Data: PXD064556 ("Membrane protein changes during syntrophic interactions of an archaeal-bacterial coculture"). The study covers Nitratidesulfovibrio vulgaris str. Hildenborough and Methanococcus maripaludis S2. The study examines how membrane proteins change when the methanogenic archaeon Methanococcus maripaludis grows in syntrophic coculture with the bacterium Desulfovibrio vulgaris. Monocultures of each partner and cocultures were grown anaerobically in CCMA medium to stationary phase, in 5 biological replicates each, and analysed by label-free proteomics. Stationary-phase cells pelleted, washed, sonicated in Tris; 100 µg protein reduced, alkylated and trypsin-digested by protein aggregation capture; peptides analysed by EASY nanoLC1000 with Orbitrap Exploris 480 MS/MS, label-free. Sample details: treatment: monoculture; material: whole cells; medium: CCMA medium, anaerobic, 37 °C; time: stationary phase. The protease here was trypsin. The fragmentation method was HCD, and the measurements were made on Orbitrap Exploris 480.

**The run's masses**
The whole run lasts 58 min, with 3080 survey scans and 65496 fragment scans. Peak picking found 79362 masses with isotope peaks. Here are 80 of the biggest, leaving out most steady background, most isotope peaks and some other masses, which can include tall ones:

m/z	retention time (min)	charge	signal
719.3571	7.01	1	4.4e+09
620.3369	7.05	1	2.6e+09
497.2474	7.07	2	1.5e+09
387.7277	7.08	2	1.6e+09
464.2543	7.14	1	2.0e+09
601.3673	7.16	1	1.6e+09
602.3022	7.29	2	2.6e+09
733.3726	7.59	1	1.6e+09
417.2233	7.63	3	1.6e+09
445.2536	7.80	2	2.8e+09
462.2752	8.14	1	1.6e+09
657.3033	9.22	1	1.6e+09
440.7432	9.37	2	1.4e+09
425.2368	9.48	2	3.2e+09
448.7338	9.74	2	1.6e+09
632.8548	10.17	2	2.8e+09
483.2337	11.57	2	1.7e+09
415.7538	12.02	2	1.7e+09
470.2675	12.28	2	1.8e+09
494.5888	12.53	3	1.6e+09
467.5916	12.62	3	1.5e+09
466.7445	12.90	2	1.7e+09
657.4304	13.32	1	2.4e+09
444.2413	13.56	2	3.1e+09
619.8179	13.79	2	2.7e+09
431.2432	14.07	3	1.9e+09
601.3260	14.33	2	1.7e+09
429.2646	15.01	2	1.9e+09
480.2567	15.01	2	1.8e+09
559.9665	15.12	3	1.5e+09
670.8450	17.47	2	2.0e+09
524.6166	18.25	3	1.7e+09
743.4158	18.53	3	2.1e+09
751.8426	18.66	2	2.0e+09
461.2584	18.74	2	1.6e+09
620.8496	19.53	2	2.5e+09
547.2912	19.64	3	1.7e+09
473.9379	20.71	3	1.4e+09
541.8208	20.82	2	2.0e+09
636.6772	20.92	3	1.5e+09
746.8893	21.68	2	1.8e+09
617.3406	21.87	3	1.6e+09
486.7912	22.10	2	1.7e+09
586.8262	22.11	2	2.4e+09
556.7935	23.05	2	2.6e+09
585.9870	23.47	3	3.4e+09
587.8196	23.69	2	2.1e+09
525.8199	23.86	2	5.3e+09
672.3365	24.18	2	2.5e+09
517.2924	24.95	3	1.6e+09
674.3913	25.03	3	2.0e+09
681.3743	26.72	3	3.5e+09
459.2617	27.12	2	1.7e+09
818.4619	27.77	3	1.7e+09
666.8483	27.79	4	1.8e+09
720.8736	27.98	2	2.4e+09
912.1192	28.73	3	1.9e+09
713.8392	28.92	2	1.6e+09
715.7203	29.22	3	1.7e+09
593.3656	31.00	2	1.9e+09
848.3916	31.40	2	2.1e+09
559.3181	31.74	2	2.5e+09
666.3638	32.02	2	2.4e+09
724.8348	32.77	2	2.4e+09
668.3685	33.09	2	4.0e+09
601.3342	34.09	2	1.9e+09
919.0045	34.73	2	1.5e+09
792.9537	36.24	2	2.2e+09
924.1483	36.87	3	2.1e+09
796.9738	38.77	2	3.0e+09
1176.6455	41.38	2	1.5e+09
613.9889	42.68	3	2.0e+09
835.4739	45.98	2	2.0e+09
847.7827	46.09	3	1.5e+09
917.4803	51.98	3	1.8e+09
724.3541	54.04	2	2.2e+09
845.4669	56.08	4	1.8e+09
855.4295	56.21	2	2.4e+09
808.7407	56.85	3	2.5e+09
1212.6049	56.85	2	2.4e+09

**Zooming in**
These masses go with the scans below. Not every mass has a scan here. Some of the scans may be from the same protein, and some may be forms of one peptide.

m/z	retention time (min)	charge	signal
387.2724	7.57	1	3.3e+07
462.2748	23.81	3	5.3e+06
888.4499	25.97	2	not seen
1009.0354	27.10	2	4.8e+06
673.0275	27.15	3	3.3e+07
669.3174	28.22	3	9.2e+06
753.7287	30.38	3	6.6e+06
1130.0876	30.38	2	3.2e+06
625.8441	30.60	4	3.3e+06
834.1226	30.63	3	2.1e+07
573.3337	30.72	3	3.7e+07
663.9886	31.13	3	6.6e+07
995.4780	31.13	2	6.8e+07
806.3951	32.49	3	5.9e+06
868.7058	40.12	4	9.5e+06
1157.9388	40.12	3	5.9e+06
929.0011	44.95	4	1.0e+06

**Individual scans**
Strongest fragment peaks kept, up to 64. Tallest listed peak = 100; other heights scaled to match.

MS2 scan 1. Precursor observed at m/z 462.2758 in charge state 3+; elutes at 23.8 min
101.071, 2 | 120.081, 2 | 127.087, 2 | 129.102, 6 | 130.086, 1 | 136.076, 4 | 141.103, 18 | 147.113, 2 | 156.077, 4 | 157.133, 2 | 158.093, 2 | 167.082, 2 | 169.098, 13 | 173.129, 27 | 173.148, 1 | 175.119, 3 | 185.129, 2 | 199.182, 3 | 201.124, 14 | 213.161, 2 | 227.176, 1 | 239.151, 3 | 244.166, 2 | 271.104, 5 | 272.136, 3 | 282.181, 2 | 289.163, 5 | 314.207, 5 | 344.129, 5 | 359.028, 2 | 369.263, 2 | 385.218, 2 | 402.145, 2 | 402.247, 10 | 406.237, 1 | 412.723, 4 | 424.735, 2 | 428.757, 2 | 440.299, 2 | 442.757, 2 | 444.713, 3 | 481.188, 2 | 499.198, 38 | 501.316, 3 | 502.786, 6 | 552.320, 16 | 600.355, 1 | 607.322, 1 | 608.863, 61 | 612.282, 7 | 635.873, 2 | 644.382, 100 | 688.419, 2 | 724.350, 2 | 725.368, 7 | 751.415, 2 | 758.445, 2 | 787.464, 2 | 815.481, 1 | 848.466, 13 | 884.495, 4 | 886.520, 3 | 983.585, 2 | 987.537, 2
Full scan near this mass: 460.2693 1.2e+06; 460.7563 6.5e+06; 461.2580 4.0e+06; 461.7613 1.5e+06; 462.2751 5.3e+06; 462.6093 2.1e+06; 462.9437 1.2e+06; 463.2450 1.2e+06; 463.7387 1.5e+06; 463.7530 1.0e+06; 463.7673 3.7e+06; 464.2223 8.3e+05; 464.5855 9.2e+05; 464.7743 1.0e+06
Ions assigned: y1 +R 175.119, y3 +GG 289.163, y4 +L 402.247, y5 +V 501.316, y7 +SY 751.415, y8 +P 848.466, y8^2+ 424.735, y9^2+ +R 502.786, y10^2+ +V 552.320, y11^2+ +L 608.863, y12^2+ +A 644.382, b2 +PA 169.098, b3 +L 282.181, b8 884.495, b8^2+ 442.757, y1-NH3 158.093, y3-NH3 272.136, y4-NH3 385.218, y9-NH3 987.537, y11-NH3^2+ 600.355, y12-NH3^2+ 635.873, a2 141.103, int AL-CO 157.133, int AL 185.129, int LV 213.161, int LVR 369.263, int ALVR 440.299, immonium Y 136.076
Leading candidate: PALVRPSYVLGGR
Estimated confidence: 0.99
Close rivals: none in contention

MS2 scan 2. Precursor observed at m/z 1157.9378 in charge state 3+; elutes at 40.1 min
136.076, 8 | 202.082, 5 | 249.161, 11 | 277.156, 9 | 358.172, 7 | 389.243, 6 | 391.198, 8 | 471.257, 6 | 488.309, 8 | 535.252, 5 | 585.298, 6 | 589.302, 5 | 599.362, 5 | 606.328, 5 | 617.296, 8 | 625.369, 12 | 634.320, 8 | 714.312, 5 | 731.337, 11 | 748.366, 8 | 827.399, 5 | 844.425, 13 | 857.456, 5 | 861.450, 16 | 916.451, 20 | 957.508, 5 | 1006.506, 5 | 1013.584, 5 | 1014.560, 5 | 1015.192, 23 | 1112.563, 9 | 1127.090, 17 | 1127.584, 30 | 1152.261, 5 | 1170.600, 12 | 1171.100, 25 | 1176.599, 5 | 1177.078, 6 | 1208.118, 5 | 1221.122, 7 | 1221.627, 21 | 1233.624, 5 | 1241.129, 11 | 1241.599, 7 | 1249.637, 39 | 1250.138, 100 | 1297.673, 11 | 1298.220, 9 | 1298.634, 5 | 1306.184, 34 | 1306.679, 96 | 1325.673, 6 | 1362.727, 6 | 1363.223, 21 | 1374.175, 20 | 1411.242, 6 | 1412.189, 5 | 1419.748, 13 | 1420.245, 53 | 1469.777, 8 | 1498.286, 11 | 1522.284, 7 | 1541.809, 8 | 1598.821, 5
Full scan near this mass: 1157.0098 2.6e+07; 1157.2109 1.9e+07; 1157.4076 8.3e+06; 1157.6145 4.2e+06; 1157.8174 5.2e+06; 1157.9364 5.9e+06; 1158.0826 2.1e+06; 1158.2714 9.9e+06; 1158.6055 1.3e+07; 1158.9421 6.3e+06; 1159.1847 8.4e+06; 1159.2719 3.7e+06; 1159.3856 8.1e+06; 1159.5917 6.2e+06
Ions assigned: y3 +LEK 389.243, y4 +V 488.309, y5 +H 625.369, y8 +QFI 1013.584, y19^2+ 1127.090, y20^2+ +S 1170.600, y21^2+ +T 1221.122, y22^2+ +G 1249.637, y23^2+ +L 1306.184, y24^2+ +I 1362.727, y25^2+ +N 1419.748, b2 +LY 277.156, b3 +N 391.198, b5 +SG 535.252, b6 +V 634.320, b7 +N 748.366, b8 +I 861.450, b29^2+ 1598.821, y22-NH3^2+ 1241.129, y23-NH3^2+ 1297.673, y25-NH3^2+ 1411.242, b6-NH3 617.296, b7-NH3 731.337, b8-NH3 844.425, b9-NH3 957.508, a2 249.161, a6 606.328, precursor-NH3^3+ 1152.261, int NSGV 358.172, immonium Y 136.076, y19^2+ 13C 1127.584, y20^2+ 13C 1171.100, y21^2+ 13C 1221.627, y22^2+ 13C 1250.138, y23^2+ 13C 1306.679
Leading candidate: LYNSGVNILGTSPQSIDLAEDRDQFIHVLEK
Estimated confidence: 0.99
Close rivals: none in contention

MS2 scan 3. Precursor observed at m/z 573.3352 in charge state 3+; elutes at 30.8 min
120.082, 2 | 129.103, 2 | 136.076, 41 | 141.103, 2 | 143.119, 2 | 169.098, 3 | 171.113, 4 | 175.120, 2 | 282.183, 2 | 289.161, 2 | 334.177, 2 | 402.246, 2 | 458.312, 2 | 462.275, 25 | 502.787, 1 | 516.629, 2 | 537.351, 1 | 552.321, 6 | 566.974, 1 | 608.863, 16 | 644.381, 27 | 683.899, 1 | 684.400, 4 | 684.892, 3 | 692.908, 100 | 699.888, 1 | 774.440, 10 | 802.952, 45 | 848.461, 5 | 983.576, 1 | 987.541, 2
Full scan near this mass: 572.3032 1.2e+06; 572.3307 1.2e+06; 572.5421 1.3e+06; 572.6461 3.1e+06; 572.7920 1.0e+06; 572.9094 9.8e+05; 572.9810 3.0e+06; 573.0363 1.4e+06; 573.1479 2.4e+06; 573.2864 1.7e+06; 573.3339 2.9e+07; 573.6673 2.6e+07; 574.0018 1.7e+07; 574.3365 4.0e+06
Compared with scan 1, this peptide measures about 333.18 Da heavier. The peaks in common include that scan's y1, y3, y4, y8, y9^2+, y10^2+, y11^2+ and y12^2+.
Ions assigned: y1 +R 175.120, y3 +GG 289.161, y4 +L 402.246, y8 848.461, y9^2+ +R 502.787, y10^2+ +V 552.321, y11^2+ +L 608.863, y12^2+ +A 644.381, y13^2+ +P 692.908, y13^3+ 462.275, y14^2+ +Y 774.440, y14^3+ 516.629, y15^2+ +G 802.952, b2 +IG 171.113, b3 +Y 334.177, y9-NH3 987.541, y13-H2O^2+ 683.899, y13-NH3^2+ 684.400, a2 143.119, int PA-CO 141.103, int PA 169.098, int PAL 282.183, int PALVR 537.351, immonium Y 136.076
Leading candidate: IGYPALVRPSYVLGGR
Estimated confidence: 0.99
Close rivals: none in contention

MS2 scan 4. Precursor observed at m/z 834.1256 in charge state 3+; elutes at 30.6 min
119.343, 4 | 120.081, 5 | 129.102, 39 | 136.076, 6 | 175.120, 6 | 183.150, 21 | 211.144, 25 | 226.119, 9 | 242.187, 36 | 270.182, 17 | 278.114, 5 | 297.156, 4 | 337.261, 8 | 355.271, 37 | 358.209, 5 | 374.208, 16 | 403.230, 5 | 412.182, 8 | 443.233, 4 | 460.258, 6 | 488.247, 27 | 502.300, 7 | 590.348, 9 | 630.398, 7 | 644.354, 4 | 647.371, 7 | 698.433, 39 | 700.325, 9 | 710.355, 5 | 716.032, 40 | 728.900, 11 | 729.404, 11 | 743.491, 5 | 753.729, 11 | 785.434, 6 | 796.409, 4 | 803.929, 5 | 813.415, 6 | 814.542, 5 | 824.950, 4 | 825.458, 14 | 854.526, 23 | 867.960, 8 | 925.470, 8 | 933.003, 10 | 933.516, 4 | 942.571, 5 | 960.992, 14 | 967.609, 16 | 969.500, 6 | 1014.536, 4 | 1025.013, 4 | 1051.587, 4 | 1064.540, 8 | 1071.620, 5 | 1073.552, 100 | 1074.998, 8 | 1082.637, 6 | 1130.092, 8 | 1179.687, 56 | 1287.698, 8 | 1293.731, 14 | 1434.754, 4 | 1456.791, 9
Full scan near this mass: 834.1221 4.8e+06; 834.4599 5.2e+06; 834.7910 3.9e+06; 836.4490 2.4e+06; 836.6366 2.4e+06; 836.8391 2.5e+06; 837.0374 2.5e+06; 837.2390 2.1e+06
Ions assigned: y1 +R 175.120, y3 +VE 403.230, y4 +V 502.300, y5 +K 630.398, y6 +L 743.491, y8 +QA 942.571, y9 +E 1071.620, y11 +SE 1287.698, y11^2+ 644.354, y12 +F 1434.754, y14^2+ +TA 803.929, y16^2+ +GA 867.960, y17^2+ +D 925.470, y18^2+ +A 960.992, y19^2+ +Q 1025.013, y20^2+ +P 1073.552, y20^3+ 716.032, y21^2+ +I 1130.092, y21^3+ 753.729, b2 +LK 242.187, b3 +I 355.271, y20-H2O^2+ 1064.540, b3-H2O 337.261, int PQA 297.156, int PQAD 412.182, immonium F 120.081
Leading candidate: LKIPQADGATAFSEEQALKVVER
Estimated confidence: 0.99
Close rivals: none in contention

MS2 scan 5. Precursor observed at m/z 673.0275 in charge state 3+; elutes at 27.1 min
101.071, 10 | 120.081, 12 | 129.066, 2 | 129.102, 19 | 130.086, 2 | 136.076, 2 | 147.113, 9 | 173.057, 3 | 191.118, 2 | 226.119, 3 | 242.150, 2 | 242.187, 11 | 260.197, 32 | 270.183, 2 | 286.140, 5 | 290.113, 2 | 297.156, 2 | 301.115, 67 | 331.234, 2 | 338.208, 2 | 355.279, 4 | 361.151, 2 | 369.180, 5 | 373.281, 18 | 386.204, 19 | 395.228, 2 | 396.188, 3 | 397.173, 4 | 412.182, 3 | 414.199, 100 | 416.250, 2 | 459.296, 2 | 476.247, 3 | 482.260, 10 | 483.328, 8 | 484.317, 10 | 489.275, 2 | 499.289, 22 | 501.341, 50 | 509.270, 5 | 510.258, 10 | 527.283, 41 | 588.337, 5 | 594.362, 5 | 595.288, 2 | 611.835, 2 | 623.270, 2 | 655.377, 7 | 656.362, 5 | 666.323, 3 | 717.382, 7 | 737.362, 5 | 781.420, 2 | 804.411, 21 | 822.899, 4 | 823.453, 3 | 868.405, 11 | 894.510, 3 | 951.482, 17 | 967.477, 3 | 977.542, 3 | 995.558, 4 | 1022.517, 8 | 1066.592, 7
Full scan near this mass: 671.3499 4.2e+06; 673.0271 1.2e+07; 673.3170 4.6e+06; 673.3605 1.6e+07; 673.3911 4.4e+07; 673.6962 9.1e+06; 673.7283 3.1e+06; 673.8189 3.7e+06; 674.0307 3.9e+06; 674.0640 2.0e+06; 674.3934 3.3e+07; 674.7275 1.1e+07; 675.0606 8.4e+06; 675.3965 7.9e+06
Relative to scan 4, the neutral mass is about 483.29 Da lighter. Recurring here: that scan's b2. Moved by the same mass: that scan's y6 to 260.197 (y2 here), y9 to 588.337 (y5 here), y11 to 804.411 (y7 here).
Ions assigned: y1 +K 147.113, y2 +L 260.197, y3 +A 331.234, y4 +Q 459.296, y5 +E 588.337, y6 +E 717.382, y7 +S 804.411, y8 +F 951.482, y8^2+ 476.247, y9 +A 1022.517, b2 +LK 242.187, b9 894.510, b10 +T 995.558, b11 +A 1066.592, y1-H2O 129.102, y1-NH3 130.086, y16-H2O^2+ 822.899, b10-H2O 977.542, b10-H2O^2+ 489.275, int PQA 297.156, int PQAD 412.182, immonium Q 101.071, immonium F 120.081
Leading candidate: LKIPQADGATAFSEEQALK
Estimated confidence: 0.99
Close rivals: none in contention
Looks chimeric with: GYSAVMAAGDTFR (2+), giving y5 595.288, y6 666.323, y7 737.362, y8 868.405

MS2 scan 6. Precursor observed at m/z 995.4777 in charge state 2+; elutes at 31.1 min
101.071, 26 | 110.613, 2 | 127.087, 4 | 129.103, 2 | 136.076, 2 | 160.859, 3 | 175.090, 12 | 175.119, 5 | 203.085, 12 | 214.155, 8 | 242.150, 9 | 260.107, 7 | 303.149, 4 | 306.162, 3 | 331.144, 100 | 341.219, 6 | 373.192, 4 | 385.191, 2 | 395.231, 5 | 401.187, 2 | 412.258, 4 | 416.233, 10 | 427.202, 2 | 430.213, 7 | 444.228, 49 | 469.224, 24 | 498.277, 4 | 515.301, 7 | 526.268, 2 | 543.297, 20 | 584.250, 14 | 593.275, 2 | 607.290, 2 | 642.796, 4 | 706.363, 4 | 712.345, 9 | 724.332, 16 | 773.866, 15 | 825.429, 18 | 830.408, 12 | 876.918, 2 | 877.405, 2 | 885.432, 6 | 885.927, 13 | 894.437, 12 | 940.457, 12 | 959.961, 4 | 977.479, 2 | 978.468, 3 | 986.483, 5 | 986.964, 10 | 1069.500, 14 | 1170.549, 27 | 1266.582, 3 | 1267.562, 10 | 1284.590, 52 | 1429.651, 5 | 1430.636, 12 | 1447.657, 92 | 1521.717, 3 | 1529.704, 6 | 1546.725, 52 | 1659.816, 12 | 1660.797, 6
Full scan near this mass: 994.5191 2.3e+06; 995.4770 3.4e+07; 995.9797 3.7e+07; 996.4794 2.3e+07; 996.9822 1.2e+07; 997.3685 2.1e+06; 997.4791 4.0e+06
Ions assigned: y1 +R 175.119, y2 +M 306.162, y3 +Y 469.224, y4 +D 584.250, y5 +K 712.345, y6 +L 825.429, y7 +D 940.457, y8 +E 1069.500, y9 +T 1170.549, y10 +N 1284.590, y10^2+ 642.796, y11 +Y 1447.657, y11^2+ 724.332, y12 +V 1546.725, y12^2+ 773.866, y13 +I 1659.816, y13^2+ 830.408, y14^2+ +Q 894.437, y15^2+ +M 959.961, b2 +AM 203.085, b3 +Q 331.144, b4 +I 444.228, b5 +V 543.297, b6 +Y 706.363, b13 1521.717, y10-H2O 1266.582, y10-NH3 1267.562, y11-H2O 1429.651, y11-NH3 1430.636, y12-NH3 1529.704, y14-H2O^2+ 885.432, y14-NH3^2+ 885.927, b4-NH3 427.202, b5-NH3 526.268, a2 175.090, a3 303.149, a4 416.233, a5 515.301, precursor-NH3^2+ 986.964, int QI-CO 214.155, int QI 242.150, int MQ 260.107, int QIV 341.219, int MQI 373.192, immonium Q 101.071, immonium Y 136.076
Leading candidate: AMQIVYNTEDLKDYMR
Estimated confidence: 0.99
Close rivals: none in contention

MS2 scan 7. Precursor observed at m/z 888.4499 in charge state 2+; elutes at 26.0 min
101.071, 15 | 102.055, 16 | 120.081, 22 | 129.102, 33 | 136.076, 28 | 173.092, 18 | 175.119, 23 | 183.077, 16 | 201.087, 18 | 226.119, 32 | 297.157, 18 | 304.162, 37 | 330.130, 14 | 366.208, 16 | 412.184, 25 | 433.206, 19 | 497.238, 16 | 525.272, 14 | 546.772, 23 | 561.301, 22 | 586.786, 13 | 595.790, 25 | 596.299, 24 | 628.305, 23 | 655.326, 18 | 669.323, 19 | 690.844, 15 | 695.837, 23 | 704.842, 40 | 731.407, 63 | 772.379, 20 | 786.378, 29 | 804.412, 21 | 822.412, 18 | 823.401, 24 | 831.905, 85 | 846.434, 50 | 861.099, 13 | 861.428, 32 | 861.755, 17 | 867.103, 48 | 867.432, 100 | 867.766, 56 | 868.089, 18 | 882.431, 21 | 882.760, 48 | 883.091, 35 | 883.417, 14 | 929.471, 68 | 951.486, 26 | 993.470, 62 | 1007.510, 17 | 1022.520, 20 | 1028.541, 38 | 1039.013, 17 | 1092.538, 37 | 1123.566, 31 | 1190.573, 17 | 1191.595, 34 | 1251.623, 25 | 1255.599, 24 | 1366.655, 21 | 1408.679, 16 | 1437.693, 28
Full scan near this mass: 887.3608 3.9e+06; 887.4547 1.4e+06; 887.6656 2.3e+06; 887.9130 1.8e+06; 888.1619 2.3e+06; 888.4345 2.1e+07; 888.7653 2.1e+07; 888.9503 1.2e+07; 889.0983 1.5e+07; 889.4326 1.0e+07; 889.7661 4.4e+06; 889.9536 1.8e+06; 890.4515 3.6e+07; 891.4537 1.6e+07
Against scan 5, this peptide measures about 241.18 Da lighter. The peaks in common include that scan's y7, y8 and y9.
Ions assigned: y7 804.412, y8 +F 951.486, y9 +A 1022.520, y10 +T 1123.566, y12 +GA 1251.623, y13 +D 1366.655, y14 +A 1437.693, y16^2+ +PQ 831.905, b5 525.272, y1-H2O 129.102, y16-NH3^2+ 823.401, immonium Q 101.071, immonium E 102.055, immonium F 120.081
Leading candidate: IPQADGATAFSEEQALK
Estimated confidence: 0.99
Close rivals: none in contention

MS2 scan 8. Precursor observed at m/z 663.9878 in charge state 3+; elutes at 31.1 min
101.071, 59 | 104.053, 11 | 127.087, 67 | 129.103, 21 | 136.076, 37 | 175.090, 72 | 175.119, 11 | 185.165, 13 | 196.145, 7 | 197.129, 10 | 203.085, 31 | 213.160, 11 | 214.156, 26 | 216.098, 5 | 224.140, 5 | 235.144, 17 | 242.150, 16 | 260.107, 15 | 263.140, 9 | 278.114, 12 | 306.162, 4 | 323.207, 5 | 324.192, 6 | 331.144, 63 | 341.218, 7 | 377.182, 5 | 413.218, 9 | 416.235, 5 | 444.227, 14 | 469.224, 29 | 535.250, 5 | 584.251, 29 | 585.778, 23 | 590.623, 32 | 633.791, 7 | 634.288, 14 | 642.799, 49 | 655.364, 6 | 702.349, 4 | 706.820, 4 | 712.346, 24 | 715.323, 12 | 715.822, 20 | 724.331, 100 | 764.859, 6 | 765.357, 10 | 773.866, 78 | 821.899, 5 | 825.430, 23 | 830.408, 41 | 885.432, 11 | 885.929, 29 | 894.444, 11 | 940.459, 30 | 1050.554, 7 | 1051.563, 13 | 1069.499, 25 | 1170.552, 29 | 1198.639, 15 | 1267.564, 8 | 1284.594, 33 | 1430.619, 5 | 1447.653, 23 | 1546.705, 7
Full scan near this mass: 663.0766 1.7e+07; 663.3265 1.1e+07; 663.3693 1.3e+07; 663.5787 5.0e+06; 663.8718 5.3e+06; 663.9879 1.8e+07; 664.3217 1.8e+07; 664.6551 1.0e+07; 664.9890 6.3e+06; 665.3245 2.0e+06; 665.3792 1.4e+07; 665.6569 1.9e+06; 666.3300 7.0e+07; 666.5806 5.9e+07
The same neutral mass as scan 6, in a different charge state and at about the same time. Recurring here: scan 6's y9, y10, y10^2+, y11, y11^2+, y12^2+, y13^2+ and y14^2+.
Ions assigned: y1 +R 175.119, y2 +M 306.162, y3 +Y 469.224, y4 +D 584.251, y5 +K 712.346, y6 +L 825.430, y6^2+ 413.218, y7 +D 940.459, y8 +E 1069.499, y8^2+ 535.250, y9 +T 1170.552, y9^2+ 585.778, y10 +N 1284.594, y10^2+ 642.799, y11 +Y 1447.653, y11^2+ 724.331, y12^2+ +V 773.866, y13^2+ +I 830.408, y14^2+ +Q 894.444, b2 +AM 203.085, b3 +Q 331.144, b4 +I 444.227, y10-NH3 1267.564, y10-H2O^2+ 633.791, y10-NH3^2+ 634.288, y11-NH3 1430.619, y11-H2O^2+ 715.323, y11-NH3^2+ 715.822, y12-H2O^2+ 764.859, y12-NH3^2+ 765.357, y13-NH3^2+ 821.899, y14-H2O^2+ 885.432, y14-NH3^2+ 885.929, a2 175.090, a4 416.235, int IV-CO 185.165, int IV 213.160, int QI-CO 214.156, int NT 216.098, int VY-CO 235.144, int QI 242.150, int MQ 260.107, int VY 263.140, int YN 278.114, int QIV 341.218, int VYN 377.182, immonium Q 101.071, immonium M 104.053, immonium Y 136.076
Leading candidate: AMQIVYNTEDLKDYMR
Estimated confidence: 0.99
Close rivals: none in contention

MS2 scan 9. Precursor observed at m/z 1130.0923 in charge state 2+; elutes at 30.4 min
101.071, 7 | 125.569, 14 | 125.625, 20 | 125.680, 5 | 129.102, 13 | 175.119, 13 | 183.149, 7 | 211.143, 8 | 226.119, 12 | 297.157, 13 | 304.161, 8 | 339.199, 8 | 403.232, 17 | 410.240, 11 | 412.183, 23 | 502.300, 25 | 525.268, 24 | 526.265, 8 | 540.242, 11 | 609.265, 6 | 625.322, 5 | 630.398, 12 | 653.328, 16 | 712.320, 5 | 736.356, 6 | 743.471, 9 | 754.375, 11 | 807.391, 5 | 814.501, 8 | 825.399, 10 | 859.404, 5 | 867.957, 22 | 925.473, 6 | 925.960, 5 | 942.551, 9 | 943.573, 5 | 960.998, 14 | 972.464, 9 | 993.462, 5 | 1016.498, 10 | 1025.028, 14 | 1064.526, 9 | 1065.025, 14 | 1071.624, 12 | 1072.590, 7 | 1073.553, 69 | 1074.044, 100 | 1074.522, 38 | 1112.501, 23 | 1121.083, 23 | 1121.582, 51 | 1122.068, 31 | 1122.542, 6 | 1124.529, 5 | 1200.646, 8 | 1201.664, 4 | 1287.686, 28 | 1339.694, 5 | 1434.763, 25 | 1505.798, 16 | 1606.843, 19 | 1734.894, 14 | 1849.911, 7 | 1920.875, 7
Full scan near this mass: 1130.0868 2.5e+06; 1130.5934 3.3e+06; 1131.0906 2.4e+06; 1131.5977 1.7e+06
Against scan 4, this peptide measures about 241.18 Da lighter. Recurring here: scan 4's y9, y11, y12, y16^2+, y17^2+, y18^2+, y19^2+ and y20^2+.
Ions assigned: y1 +R 175.119, y2 +E 304.161, y3 +V 403.232, y4 +V 502.300, y5 +K 630.398, y6 +L 743.471, y7 +A 814.501, y9 +EQ 1071.624, y10 +E 1200.646, y11 +S 1287.686, y12 +F 1434.763, y13 +A 1505.798, y14 +T 1606.843, y16 +GA 1734.894, y16^2+ 867.957, y17 +D 1849.911, y17^2+ 925.473, y18^2+ +A 960.998, y19^2+ +Q 1025.028, y20^2+ +P 1073.553, b2 +IP 211.143, b3 +Q 339.199, b4 +A 410.240, b5 +D 525.268, b7 +GA 653.328, b8 +T 754.375, b9 +A 825.399, b10 +F 972.464, y19-NH3^2+ 1016.498, y20-H2O^2+ 1064.526, y20-NH3^2+ 1065.025, b8-H2O 736.356, b9-H2O 807.391, a2 183.149, precursor-H2O^2+ 1121.083, precursor-NH3^2+ 1121.582, int PQ 226.119, int PQA 297.157, int PQAD 412.183, int PQADGA 540.242, immonium Q 101.071
Leading candidate: IPQADGATAFSEEQALKVVER
Estimated confidence: 0.99
Close rivals: none in contention

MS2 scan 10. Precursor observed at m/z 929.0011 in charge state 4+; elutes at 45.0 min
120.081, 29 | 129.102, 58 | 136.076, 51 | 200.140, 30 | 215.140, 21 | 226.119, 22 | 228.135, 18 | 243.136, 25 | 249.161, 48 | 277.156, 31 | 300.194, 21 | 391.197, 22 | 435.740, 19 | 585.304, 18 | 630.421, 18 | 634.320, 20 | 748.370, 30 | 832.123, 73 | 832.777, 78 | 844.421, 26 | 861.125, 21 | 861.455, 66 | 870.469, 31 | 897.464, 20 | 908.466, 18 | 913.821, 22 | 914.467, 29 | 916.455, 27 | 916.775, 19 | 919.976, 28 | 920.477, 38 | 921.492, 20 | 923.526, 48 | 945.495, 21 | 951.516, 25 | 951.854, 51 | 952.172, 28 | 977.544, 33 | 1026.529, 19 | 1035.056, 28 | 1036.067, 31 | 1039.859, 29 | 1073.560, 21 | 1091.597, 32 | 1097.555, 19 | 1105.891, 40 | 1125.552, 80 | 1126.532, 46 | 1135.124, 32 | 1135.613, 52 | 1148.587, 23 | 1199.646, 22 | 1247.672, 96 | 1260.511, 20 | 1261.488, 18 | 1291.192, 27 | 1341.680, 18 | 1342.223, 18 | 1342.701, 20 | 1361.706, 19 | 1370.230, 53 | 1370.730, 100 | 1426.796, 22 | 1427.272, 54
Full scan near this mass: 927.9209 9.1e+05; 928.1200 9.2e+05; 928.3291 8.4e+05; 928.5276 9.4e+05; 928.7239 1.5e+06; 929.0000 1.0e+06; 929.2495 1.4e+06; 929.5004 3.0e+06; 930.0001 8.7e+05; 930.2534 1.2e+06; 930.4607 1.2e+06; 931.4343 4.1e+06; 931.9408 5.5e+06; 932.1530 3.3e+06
Relative to scan 2, this peptide measures about 241.18 Da heavier. Recurring here: scan 2's b2, b3, b6, b7 and b8. Moved by the same mass, divided by the ion's charge: scan 2's y3 to 630.421 (y5 here), y19^2+ to 1247.672 (y21^2+ here), y20^2+ to 1291.192 (y22^2+ here), y22^2+ to 1370.230 (y24^2+ here), y23^2+ to 1426.796 (y25^2+ here).
Ions assigned: y5 630.421, y16^2+ 977.544, y17^2+ +D 1035.056, y18^2+ +I 1091.597, y19^2+ +S 1135.124, y21^2+ +PQ 1247.672, y21^3+ 832.123, y22^2+ +S 1291.192, y22^3+ 861.125, y24^2+ +GT 1370.230, y24^3+ 913.821, y25^2+ +L 1426.796, y25^3+ 951.516, b2 +LY 277.156, b3 +N 391.197, b6 +SGV 634.320, b7 +N 748.370, b8 +I 861.455, y1-H2O 129.102, y17-NH3^2+ 1026.529, y24-NH3^2+ 1361.706, b8-NH3 844.421, a2 249.161, immonium F 120.081, immonium Y 136.076, y25^3+ 13C 951.854, y24^2+ 13C 1370.730
Leading candidate: LYNSGVNILGTSPQSIDLAEDRDQFIHVLEKLK
Estimated confidence: 0.90
Close rivals: none in contention

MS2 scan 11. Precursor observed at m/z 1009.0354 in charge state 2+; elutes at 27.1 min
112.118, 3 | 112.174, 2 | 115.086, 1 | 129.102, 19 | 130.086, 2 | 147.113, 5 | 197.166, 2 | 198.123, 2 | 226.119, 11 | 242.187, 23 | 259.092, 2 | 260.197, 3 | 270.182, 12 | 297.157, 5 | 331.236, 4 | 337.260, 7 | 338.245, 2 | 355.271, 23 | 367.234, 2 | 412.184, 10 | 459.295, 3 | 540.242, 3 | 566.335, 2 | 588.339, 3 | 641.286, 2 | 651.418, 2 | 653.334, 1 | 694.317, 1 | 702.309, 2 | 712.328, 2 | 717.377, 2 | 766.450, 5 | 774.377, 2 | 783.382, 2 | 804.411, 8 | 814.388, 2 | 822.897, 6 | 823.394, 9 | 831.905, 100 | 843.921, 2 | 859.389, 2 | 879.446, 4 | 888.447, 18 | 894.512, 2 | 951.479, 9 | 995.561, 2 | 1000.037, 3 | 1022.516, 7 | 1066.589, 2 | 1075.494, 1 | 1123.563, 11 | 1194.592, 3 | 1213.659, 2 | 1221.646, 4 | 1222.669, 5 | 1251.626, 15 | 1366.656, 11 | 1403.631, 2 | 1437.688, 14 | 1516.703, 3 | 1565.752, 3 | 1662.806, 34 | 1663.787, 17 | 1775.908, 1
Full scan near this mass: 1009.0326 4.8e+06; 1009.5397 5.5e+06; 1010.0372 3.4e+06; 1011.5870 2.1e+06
Same neutral mass as scan 5, in a different charge state and at about the same time. The peaks in common include that scan's y2, y3, y4, y5, y6, y7, y8 and y9.
Ions assigned: y1 +K 147.113, y2 +L 260.197, y3 +A 331.236, y4 +Q 459.295, y5 +E 588.339, y6 +E 717.377, y7 +S 804.411, y8 +F 951.479, y9 +A 1022.516, y10 +T 1123.563, y11 +A 1194.592, y12 +G 1251.626, y13 +D 1366.656, y14 +A 1437.688, y15 +Q 1565.752, y15^2+ 783.382, y16 +P 1662.806, y16^2+ 831.905, y17 +I 1775.908, y17^2+ 888.447, b2 +LK 242.187, b3 +I 355.271, b6 +PQA 651.418, b7 +D 766.450, b9 +GA 894.512, b10 +T 995.561, b11 +A 1066.589, b12 +F 1213.659, b16^2+ 843.921, b17^2+ +A 879.446, y1-H2O 129.102, y1-NH3 130.086, y15-H2O^2+ 774.377, y16-H2O^2+ 822.897, y16-NH3^2+ 823.394, b3-H2O 337.260, b3-NH3 338.245, precursor-H2O^2+ 1000.037, int PQ-CO 198.123, int PQ 226.119, int EE 259.092, int PQA 297.157, int PQAD 412.184, int PQADGA 540.242
Leading candidate: LKIPQADGATAFSEEQALK
Estimated confidence: 0.99
Close rivals: none in contention

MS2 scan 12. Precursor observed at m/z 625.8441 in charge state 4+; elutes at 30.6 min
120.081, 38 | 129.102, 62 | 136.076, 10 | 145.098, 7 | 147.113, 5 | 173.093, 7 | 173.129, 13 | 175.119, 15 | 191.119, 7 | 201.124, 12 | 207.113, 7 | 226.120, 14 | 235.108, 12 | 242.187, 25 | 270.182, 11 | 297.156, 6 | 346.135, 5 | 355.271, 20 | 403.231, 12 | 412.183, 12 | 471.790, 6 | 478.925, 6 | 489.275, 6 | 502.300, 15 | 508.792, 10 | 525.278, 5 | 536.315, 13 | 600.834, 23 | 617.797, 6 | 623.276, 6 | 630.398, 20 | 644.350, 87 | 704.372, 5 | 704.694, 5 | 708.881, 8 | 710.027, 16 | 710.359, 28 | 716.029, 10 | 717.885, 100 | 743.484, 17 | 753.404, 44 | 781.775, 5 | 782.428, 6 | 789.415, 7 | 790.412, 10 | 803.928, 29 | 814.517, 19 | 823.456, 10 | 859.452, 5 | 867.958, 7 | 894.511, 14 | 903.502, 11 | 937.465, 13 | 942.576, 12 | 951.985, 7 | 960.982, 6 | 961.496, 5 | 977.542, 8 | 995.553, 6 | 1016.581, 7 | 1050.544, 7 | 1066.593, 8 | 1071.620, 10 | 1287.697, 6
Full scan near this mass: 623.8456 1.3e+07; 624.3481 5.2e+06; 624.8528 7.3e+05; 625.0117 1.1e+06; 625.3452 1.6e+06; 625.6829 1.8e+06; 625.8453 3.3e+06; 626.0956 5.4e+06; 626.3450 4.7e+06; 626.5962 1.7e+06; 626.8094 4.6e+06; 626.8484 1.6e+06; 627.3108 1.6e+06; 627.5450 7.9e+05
The same neutral mass as scan 4, at another charge and at about the same time. Shared peaks include that scan's y8, y9, y11, y11^2+, y14^2+, y16^2+, y18^2+ and y20^3+.
Ions assigned: y1 +R 175.119, y3 +VE 403.231, y4 +V 502.300, y5 +K 630.398, y6 +L 743.484, y7 +A 814.517, y8 +Q 942.576, y8^2+ 471.790, y9 +E 1071.620, y9^2+ 536.315, y10^2+ +E 600.834, y11 +S 1287.697, y11^2+ 644.350, y12^2+ +F 717.885, y12^3+ 478.925, y13^2+ +A 753.404, y14^2+ +T 803.928, y16^2+ +GA 867.958, y18^2+ +AD 960.982, y20^3+ +PQ 716.029, b2 +LK 242.187, b3 +I 355.271, b9 894.511, b10 +T 995.553, b11 +A 1066.593, y12-H2O^2+ 708.881, y16-NH3^2+ 859.452, y18-H2O^2+ 951.985, b10-H2O 977.542, b10-H2O^2+ 489.275, int AT-CO 145.098, int AT 173.093, int FS-CO 207.113, int PQ 226.120, int FS 235.108, int PQA 297.156, int PQAD 412.183, immonium F 120.081
Leading candidate: LKIPQADGATAFSEEQALKVVER
Estimated confidence: 0.99
Close rivals: none in contention

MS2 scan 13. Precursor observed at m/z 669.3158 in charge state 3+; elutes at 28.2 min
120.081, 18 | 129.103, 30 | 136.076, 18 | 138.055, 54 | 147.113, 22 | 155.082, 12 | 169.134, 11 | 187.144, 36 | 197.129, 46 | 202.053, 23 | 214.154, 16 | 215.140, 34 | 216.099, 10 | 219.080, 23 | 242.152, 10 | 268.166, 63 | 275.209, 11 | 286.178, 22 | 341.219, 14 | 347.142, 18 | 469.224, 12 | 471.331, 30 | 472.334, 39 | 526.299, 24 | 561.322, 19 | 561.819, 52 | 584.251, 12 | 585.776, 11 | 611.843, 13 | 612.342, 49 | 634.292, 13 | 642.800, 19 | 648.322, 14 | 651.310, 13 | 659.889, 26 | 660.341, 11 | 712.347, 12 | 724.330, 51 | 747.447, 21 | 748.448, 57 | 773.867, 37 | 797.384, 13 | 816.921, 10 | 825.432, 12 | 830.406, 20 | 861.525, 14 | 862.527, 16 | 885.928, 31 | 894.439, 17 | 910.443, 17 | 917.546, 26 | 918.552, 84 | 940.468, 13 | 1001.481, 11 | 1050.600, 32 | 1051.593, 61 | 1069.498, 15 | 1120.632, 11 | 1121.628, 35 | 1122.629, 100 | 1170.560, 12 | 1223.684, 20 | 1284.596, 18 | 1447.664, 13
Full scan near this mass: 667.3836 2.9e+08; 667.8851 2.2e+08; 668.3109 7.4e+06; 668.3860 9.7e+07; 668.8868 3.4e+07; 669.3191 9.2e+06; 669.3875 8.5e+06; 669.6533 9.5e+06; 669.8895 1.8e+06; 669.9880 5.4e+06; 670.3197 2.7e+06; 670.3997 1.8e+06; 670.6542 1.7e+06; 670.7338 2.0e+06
Compared with scan 8, this peptide measures about 15.98 Da heavier. The peaks in common include that scan's y9^2+, y10, y10^2+, y11, y11^2+, y12^2+, y13^2+ and y14^2+.
Ions assigned: y3 +YMR 469.224, y4 +D 584.251, y5 +K 712.347, y6 +L 825.432, y7 +D 940.468, y8 +E 1069.498, y9 +T 1170.560, y9^2+ 585.776, y10 +N 1284.596, y10^2+ 642.800, y11 +Y 1447.664, y11^2+ 724.330, y12^2+ +V 773.867, y13^2+ +I 830.406, y14^2+ +Q 894.439, b2 +AM(ox) 219.080, b3 +Q 347.142, y10-NH3^2+ 634.292, y14-NH3^2+ 885.928, b2-CH4SO 155.082, int QIV 341.219, immonium Y 136.076
Leading candidate: AM(ox)QIVYNTEDLKDYMR
Estimated confidence: 0.99
Close rivals: none in contention

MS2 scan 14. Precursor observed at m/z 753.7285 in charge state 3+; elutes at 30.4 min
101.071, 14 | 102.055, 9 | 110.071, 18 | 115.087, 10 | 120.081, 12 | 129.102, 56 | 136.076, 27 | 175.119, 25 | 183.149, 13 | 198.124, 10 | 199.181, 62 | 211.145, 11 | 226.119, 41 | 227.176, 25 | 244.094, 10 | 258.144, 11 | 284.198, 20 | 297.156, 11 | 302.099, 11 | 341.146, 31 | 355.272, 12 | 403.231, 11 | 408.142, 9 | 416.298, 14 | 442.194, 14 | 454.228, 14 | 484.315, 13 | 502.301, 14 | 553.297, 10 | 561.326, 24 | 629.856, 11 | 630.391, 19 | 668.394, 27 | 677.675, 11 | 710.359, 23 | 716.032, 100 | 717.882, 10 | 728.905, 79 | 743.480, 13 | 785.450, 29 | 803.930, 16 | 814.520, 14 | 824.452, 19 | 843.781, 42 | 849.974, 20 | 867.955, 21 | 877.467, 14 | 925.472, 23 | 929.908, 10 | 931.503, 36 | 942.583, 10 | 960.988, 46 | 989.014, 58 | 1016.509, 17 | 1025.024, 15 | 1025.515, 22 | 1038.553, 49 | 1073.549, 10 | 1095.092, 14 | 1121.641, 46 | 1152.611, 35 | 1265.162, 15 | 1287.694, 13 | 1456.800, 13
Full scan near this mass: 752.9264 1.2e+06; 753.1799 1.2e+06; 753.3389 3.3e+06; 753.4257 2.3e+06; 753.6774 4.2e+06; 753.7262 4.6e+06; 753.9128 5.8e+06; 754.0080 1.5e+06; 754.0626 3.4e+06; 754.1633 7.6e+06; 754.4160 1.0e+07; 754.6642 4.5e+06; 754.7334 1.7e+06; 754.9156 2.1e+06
The same neutral mass as scan 9, in a different charge state and at about the same time. Recurring here: scan 9's y6, y7, y11, y16^2+, y17^2+, y18^2+, y19^2+ and y20^2+.
Ions assigned: y1 +R 175.119, y3 +VE 403.231, y4 +V 502.301, y5 +K 630.391, y6 +L 743.480, y7 +A 814.520, y8 +Q 942.583, y11 +SEE 1287.694, y12^2+ +F 717.882, y14^2+ +TA 803.930, y16^2+ +GA 867.955, y17^2+ +D 925.472, y18^2+ +A 960.988, y19^2+ +Q 1025.024, y20^2+ +P 1073.549, y20^3+ 716.032, b2 +IP 211.145, y19-NH3^2+ 1016.509, a2 183.149, int ADG 244.094, int PQA 297.156, immonium Q 101.071, immonium E 102.055, immonium F 120.081
Leading candidate: IPQADGATAFSEEQALKVVER
Estimated confidence: 0.99
Close rivals: none in contention
Looks chimeric with: LIGVTPQDIVDYELPTHPLKDHDIKR (4+), giving b2 227.176, b3 284.198, y3 416.298, b5 484.315, b8 824.452, y9 1121.641, y12 1456.800

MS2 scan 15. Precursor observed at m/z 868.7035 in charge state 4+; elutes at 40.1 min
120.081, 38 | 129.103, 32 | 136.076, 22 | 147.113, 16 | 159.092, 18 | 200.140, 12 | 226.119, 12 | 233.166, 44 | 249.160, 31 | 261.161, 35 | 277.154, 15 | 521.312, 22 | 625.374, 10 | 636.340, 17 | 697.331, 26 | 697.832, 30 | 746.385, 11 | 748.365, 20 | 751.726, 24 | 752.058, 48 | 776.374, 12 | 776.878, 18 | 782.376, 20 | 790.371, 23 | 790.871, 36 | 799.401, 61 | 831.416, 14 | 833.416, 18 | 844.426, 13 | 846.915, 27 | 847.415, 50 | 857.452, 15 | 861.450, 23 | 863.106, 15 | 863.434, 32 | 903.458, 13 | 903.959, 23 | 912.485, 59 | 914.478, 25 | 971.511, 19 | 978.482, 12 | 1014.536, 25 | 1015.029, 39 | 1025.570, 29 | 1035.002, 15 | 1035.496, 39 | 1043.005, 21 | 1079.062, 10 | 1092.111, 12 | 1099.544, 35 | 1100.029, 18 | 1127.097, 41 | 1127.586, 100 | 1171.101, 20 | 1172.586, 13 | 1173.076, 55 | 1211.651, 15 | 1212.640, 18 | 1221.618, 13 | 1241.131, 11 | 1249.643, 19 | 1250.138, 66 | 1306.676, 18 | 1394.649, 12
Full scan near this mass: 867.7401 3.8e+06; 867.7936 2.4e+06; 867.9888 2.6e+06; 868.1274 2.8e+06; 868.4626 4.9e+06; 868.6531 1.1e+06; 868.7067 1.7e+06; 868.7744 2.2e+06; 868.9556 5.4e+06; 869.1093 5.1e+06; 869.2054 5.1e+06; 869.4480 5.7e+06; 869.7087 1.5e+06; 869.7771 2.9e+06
The same neutral mass as scan 2, at another charge and at about the same time. The peaks in common include that scan's b2, b7, b8, y5, y19^2+ and y22^2+.
Ions assigned: y1 +K 147.113, y5 625.374, y15^2+ 914.478, y17^2+ +SI 1014.536, y19^2+ +PQ 1127.097, y19^3+ 751.726, y22^2+ +GTS 1249.643, y22^3+ 833.416, b2 +LY 277.154, b7 748.365, b8 +I 861.450, b22^2+ 1172.586, y1-H2O 129.103, y22-NH3^2+ 1241.131, b8-NH3 844.426, a2 249.160, immonium F 120.081, immonium Y 136.076, y19^3+ 13C 752.058, y17^2+ 13C 1015.029
Leading candidate: LYNSGVNILGTSPQSIDLAEDRDQFIHVLEK
Estimated confidence: 0.90
Close rivals: none in contention
Looks chimeric with: LFFKNGRDDNGEWLIYDFNLK (3+), giving b2 261.161, y4 521.312, y5 636.340, y6 799.401, y7 912.485, y8 1025.570, y9 1211.651

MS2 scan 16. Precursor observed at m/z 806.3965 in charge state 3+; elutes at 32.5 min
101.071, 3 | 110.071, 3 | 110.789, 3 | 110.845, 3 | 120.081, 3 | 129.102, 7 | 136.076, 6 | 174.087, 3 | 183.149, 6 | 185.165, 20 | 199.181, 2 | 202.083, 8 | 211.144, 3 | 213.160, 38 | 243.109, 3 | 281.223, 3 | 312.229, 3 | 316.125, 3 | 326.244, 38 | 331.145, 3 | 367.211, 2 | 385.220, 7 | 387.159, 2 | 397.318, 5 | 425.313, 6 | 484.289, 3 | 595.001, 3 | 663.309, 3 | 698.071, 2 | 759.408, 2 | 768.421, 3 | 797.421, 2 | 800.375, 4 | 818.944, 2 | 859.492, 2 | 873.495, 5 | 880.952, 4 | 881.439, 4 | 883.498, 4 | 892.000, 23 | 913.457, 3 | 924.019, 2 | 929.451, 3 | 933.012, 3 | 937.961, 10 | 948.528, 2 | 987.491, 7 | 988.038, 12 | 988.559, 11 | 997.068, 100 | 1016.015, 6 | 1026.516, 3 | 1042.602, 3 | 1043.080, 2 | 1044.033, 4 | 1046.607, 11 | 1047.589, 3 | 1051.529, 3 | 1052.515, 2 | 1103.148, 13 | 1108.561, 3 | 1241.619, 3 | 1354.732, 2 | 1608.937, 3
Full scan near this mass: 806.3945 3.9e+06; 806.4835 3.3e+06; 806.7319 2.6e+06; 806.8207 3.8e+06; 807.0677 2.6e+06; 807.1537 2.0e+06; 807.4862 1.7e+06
Compared with scan 8, the neutral mass is about 427.23 Da heavier. Shared peaks include scan 8's b3. Shifted by that mass, divided by the ion's charge: that scan's y11^2+ to 937.961 (y15^2+ here), y12^2+ to 987.491 (y16^2+ here), y13^2+ to 1044.033 (y17^2+ here).
Ions assigned: y6^2+ 367.211, y15^2+ 937.961, y16^2+ +V 987.491, y17^2+ +I 1044.033, b3 +AMQ 331.145, y1-H2O 129.102, y15-NH3^2+ 929.451, immonium Q 101.071, immonium Y 136.076
Leading candidate: AMQIVYNTEDLKDYMREAVK
Estimated confidence: 0.55
Close rivals: none in contention
Looks chimeric with: IVLVPIPNETARLEIFKVHTK (3+), giving b2 213.160, b3 326.244, y3 385.220, b4 425.313, y4 484.289

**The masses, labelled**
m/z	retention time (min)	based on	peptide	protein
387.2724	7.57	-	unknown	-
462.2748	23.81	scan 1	PALVRPSYVLGGR	carB
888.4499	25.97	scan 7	IPQADGATAFSEEQALK	carB
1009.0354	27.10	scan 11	LKIPQADGATAFSEEQALK	carB
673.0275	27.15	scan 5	LKIPQADGATAFSEEQALK	carB
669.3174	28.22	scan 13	AM(ox)QIVYNTEDLKDYMR	carB
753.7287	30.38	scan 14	IPQADGATAFSEEQALKVVER	carB
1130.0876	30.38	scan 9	IPQADGATAFSEEQALKVVER	carB
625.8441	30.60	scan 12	LKIPQADGATAFSEEQALKVVER	carB
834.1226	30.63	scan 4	LKIPQADGATAFSEEQALKVVER	carB
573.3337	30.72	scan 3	IGYPALVRPSYVLGGR	carB
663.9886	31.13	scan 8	AMQIVYNTEDLKDYMR	carB
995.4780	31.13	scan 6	AMQIVYNTEDLKDYMR	carB
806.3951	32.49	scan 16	AMQIVYNTEDLKDYMREAVK (uncertain)	carB, if the peptide is right
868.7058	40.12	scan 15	LYNSGVNILGTSPQSIDLAEDRDQFIHVLEK	carB
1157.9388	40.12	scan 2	LYNSGVNILGTSPQSIDLAEDRDQFIHVLEK	carB
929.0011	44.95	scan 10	LYNSGVNILGTSPQSIDLAEDRDQFIHVLEKLK	carB

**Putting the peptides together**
- Scans 1, 2, 3, 4, 5, 6, 7, 8, 9, 10, 11, 12, 13, 14 and 15: 9 peptides of Carbamoyl phosphate synthase large chain (carB, Q6LYH8). These scans cover residues 662-747 of its 1081 residues. Scan 16 may belong here too.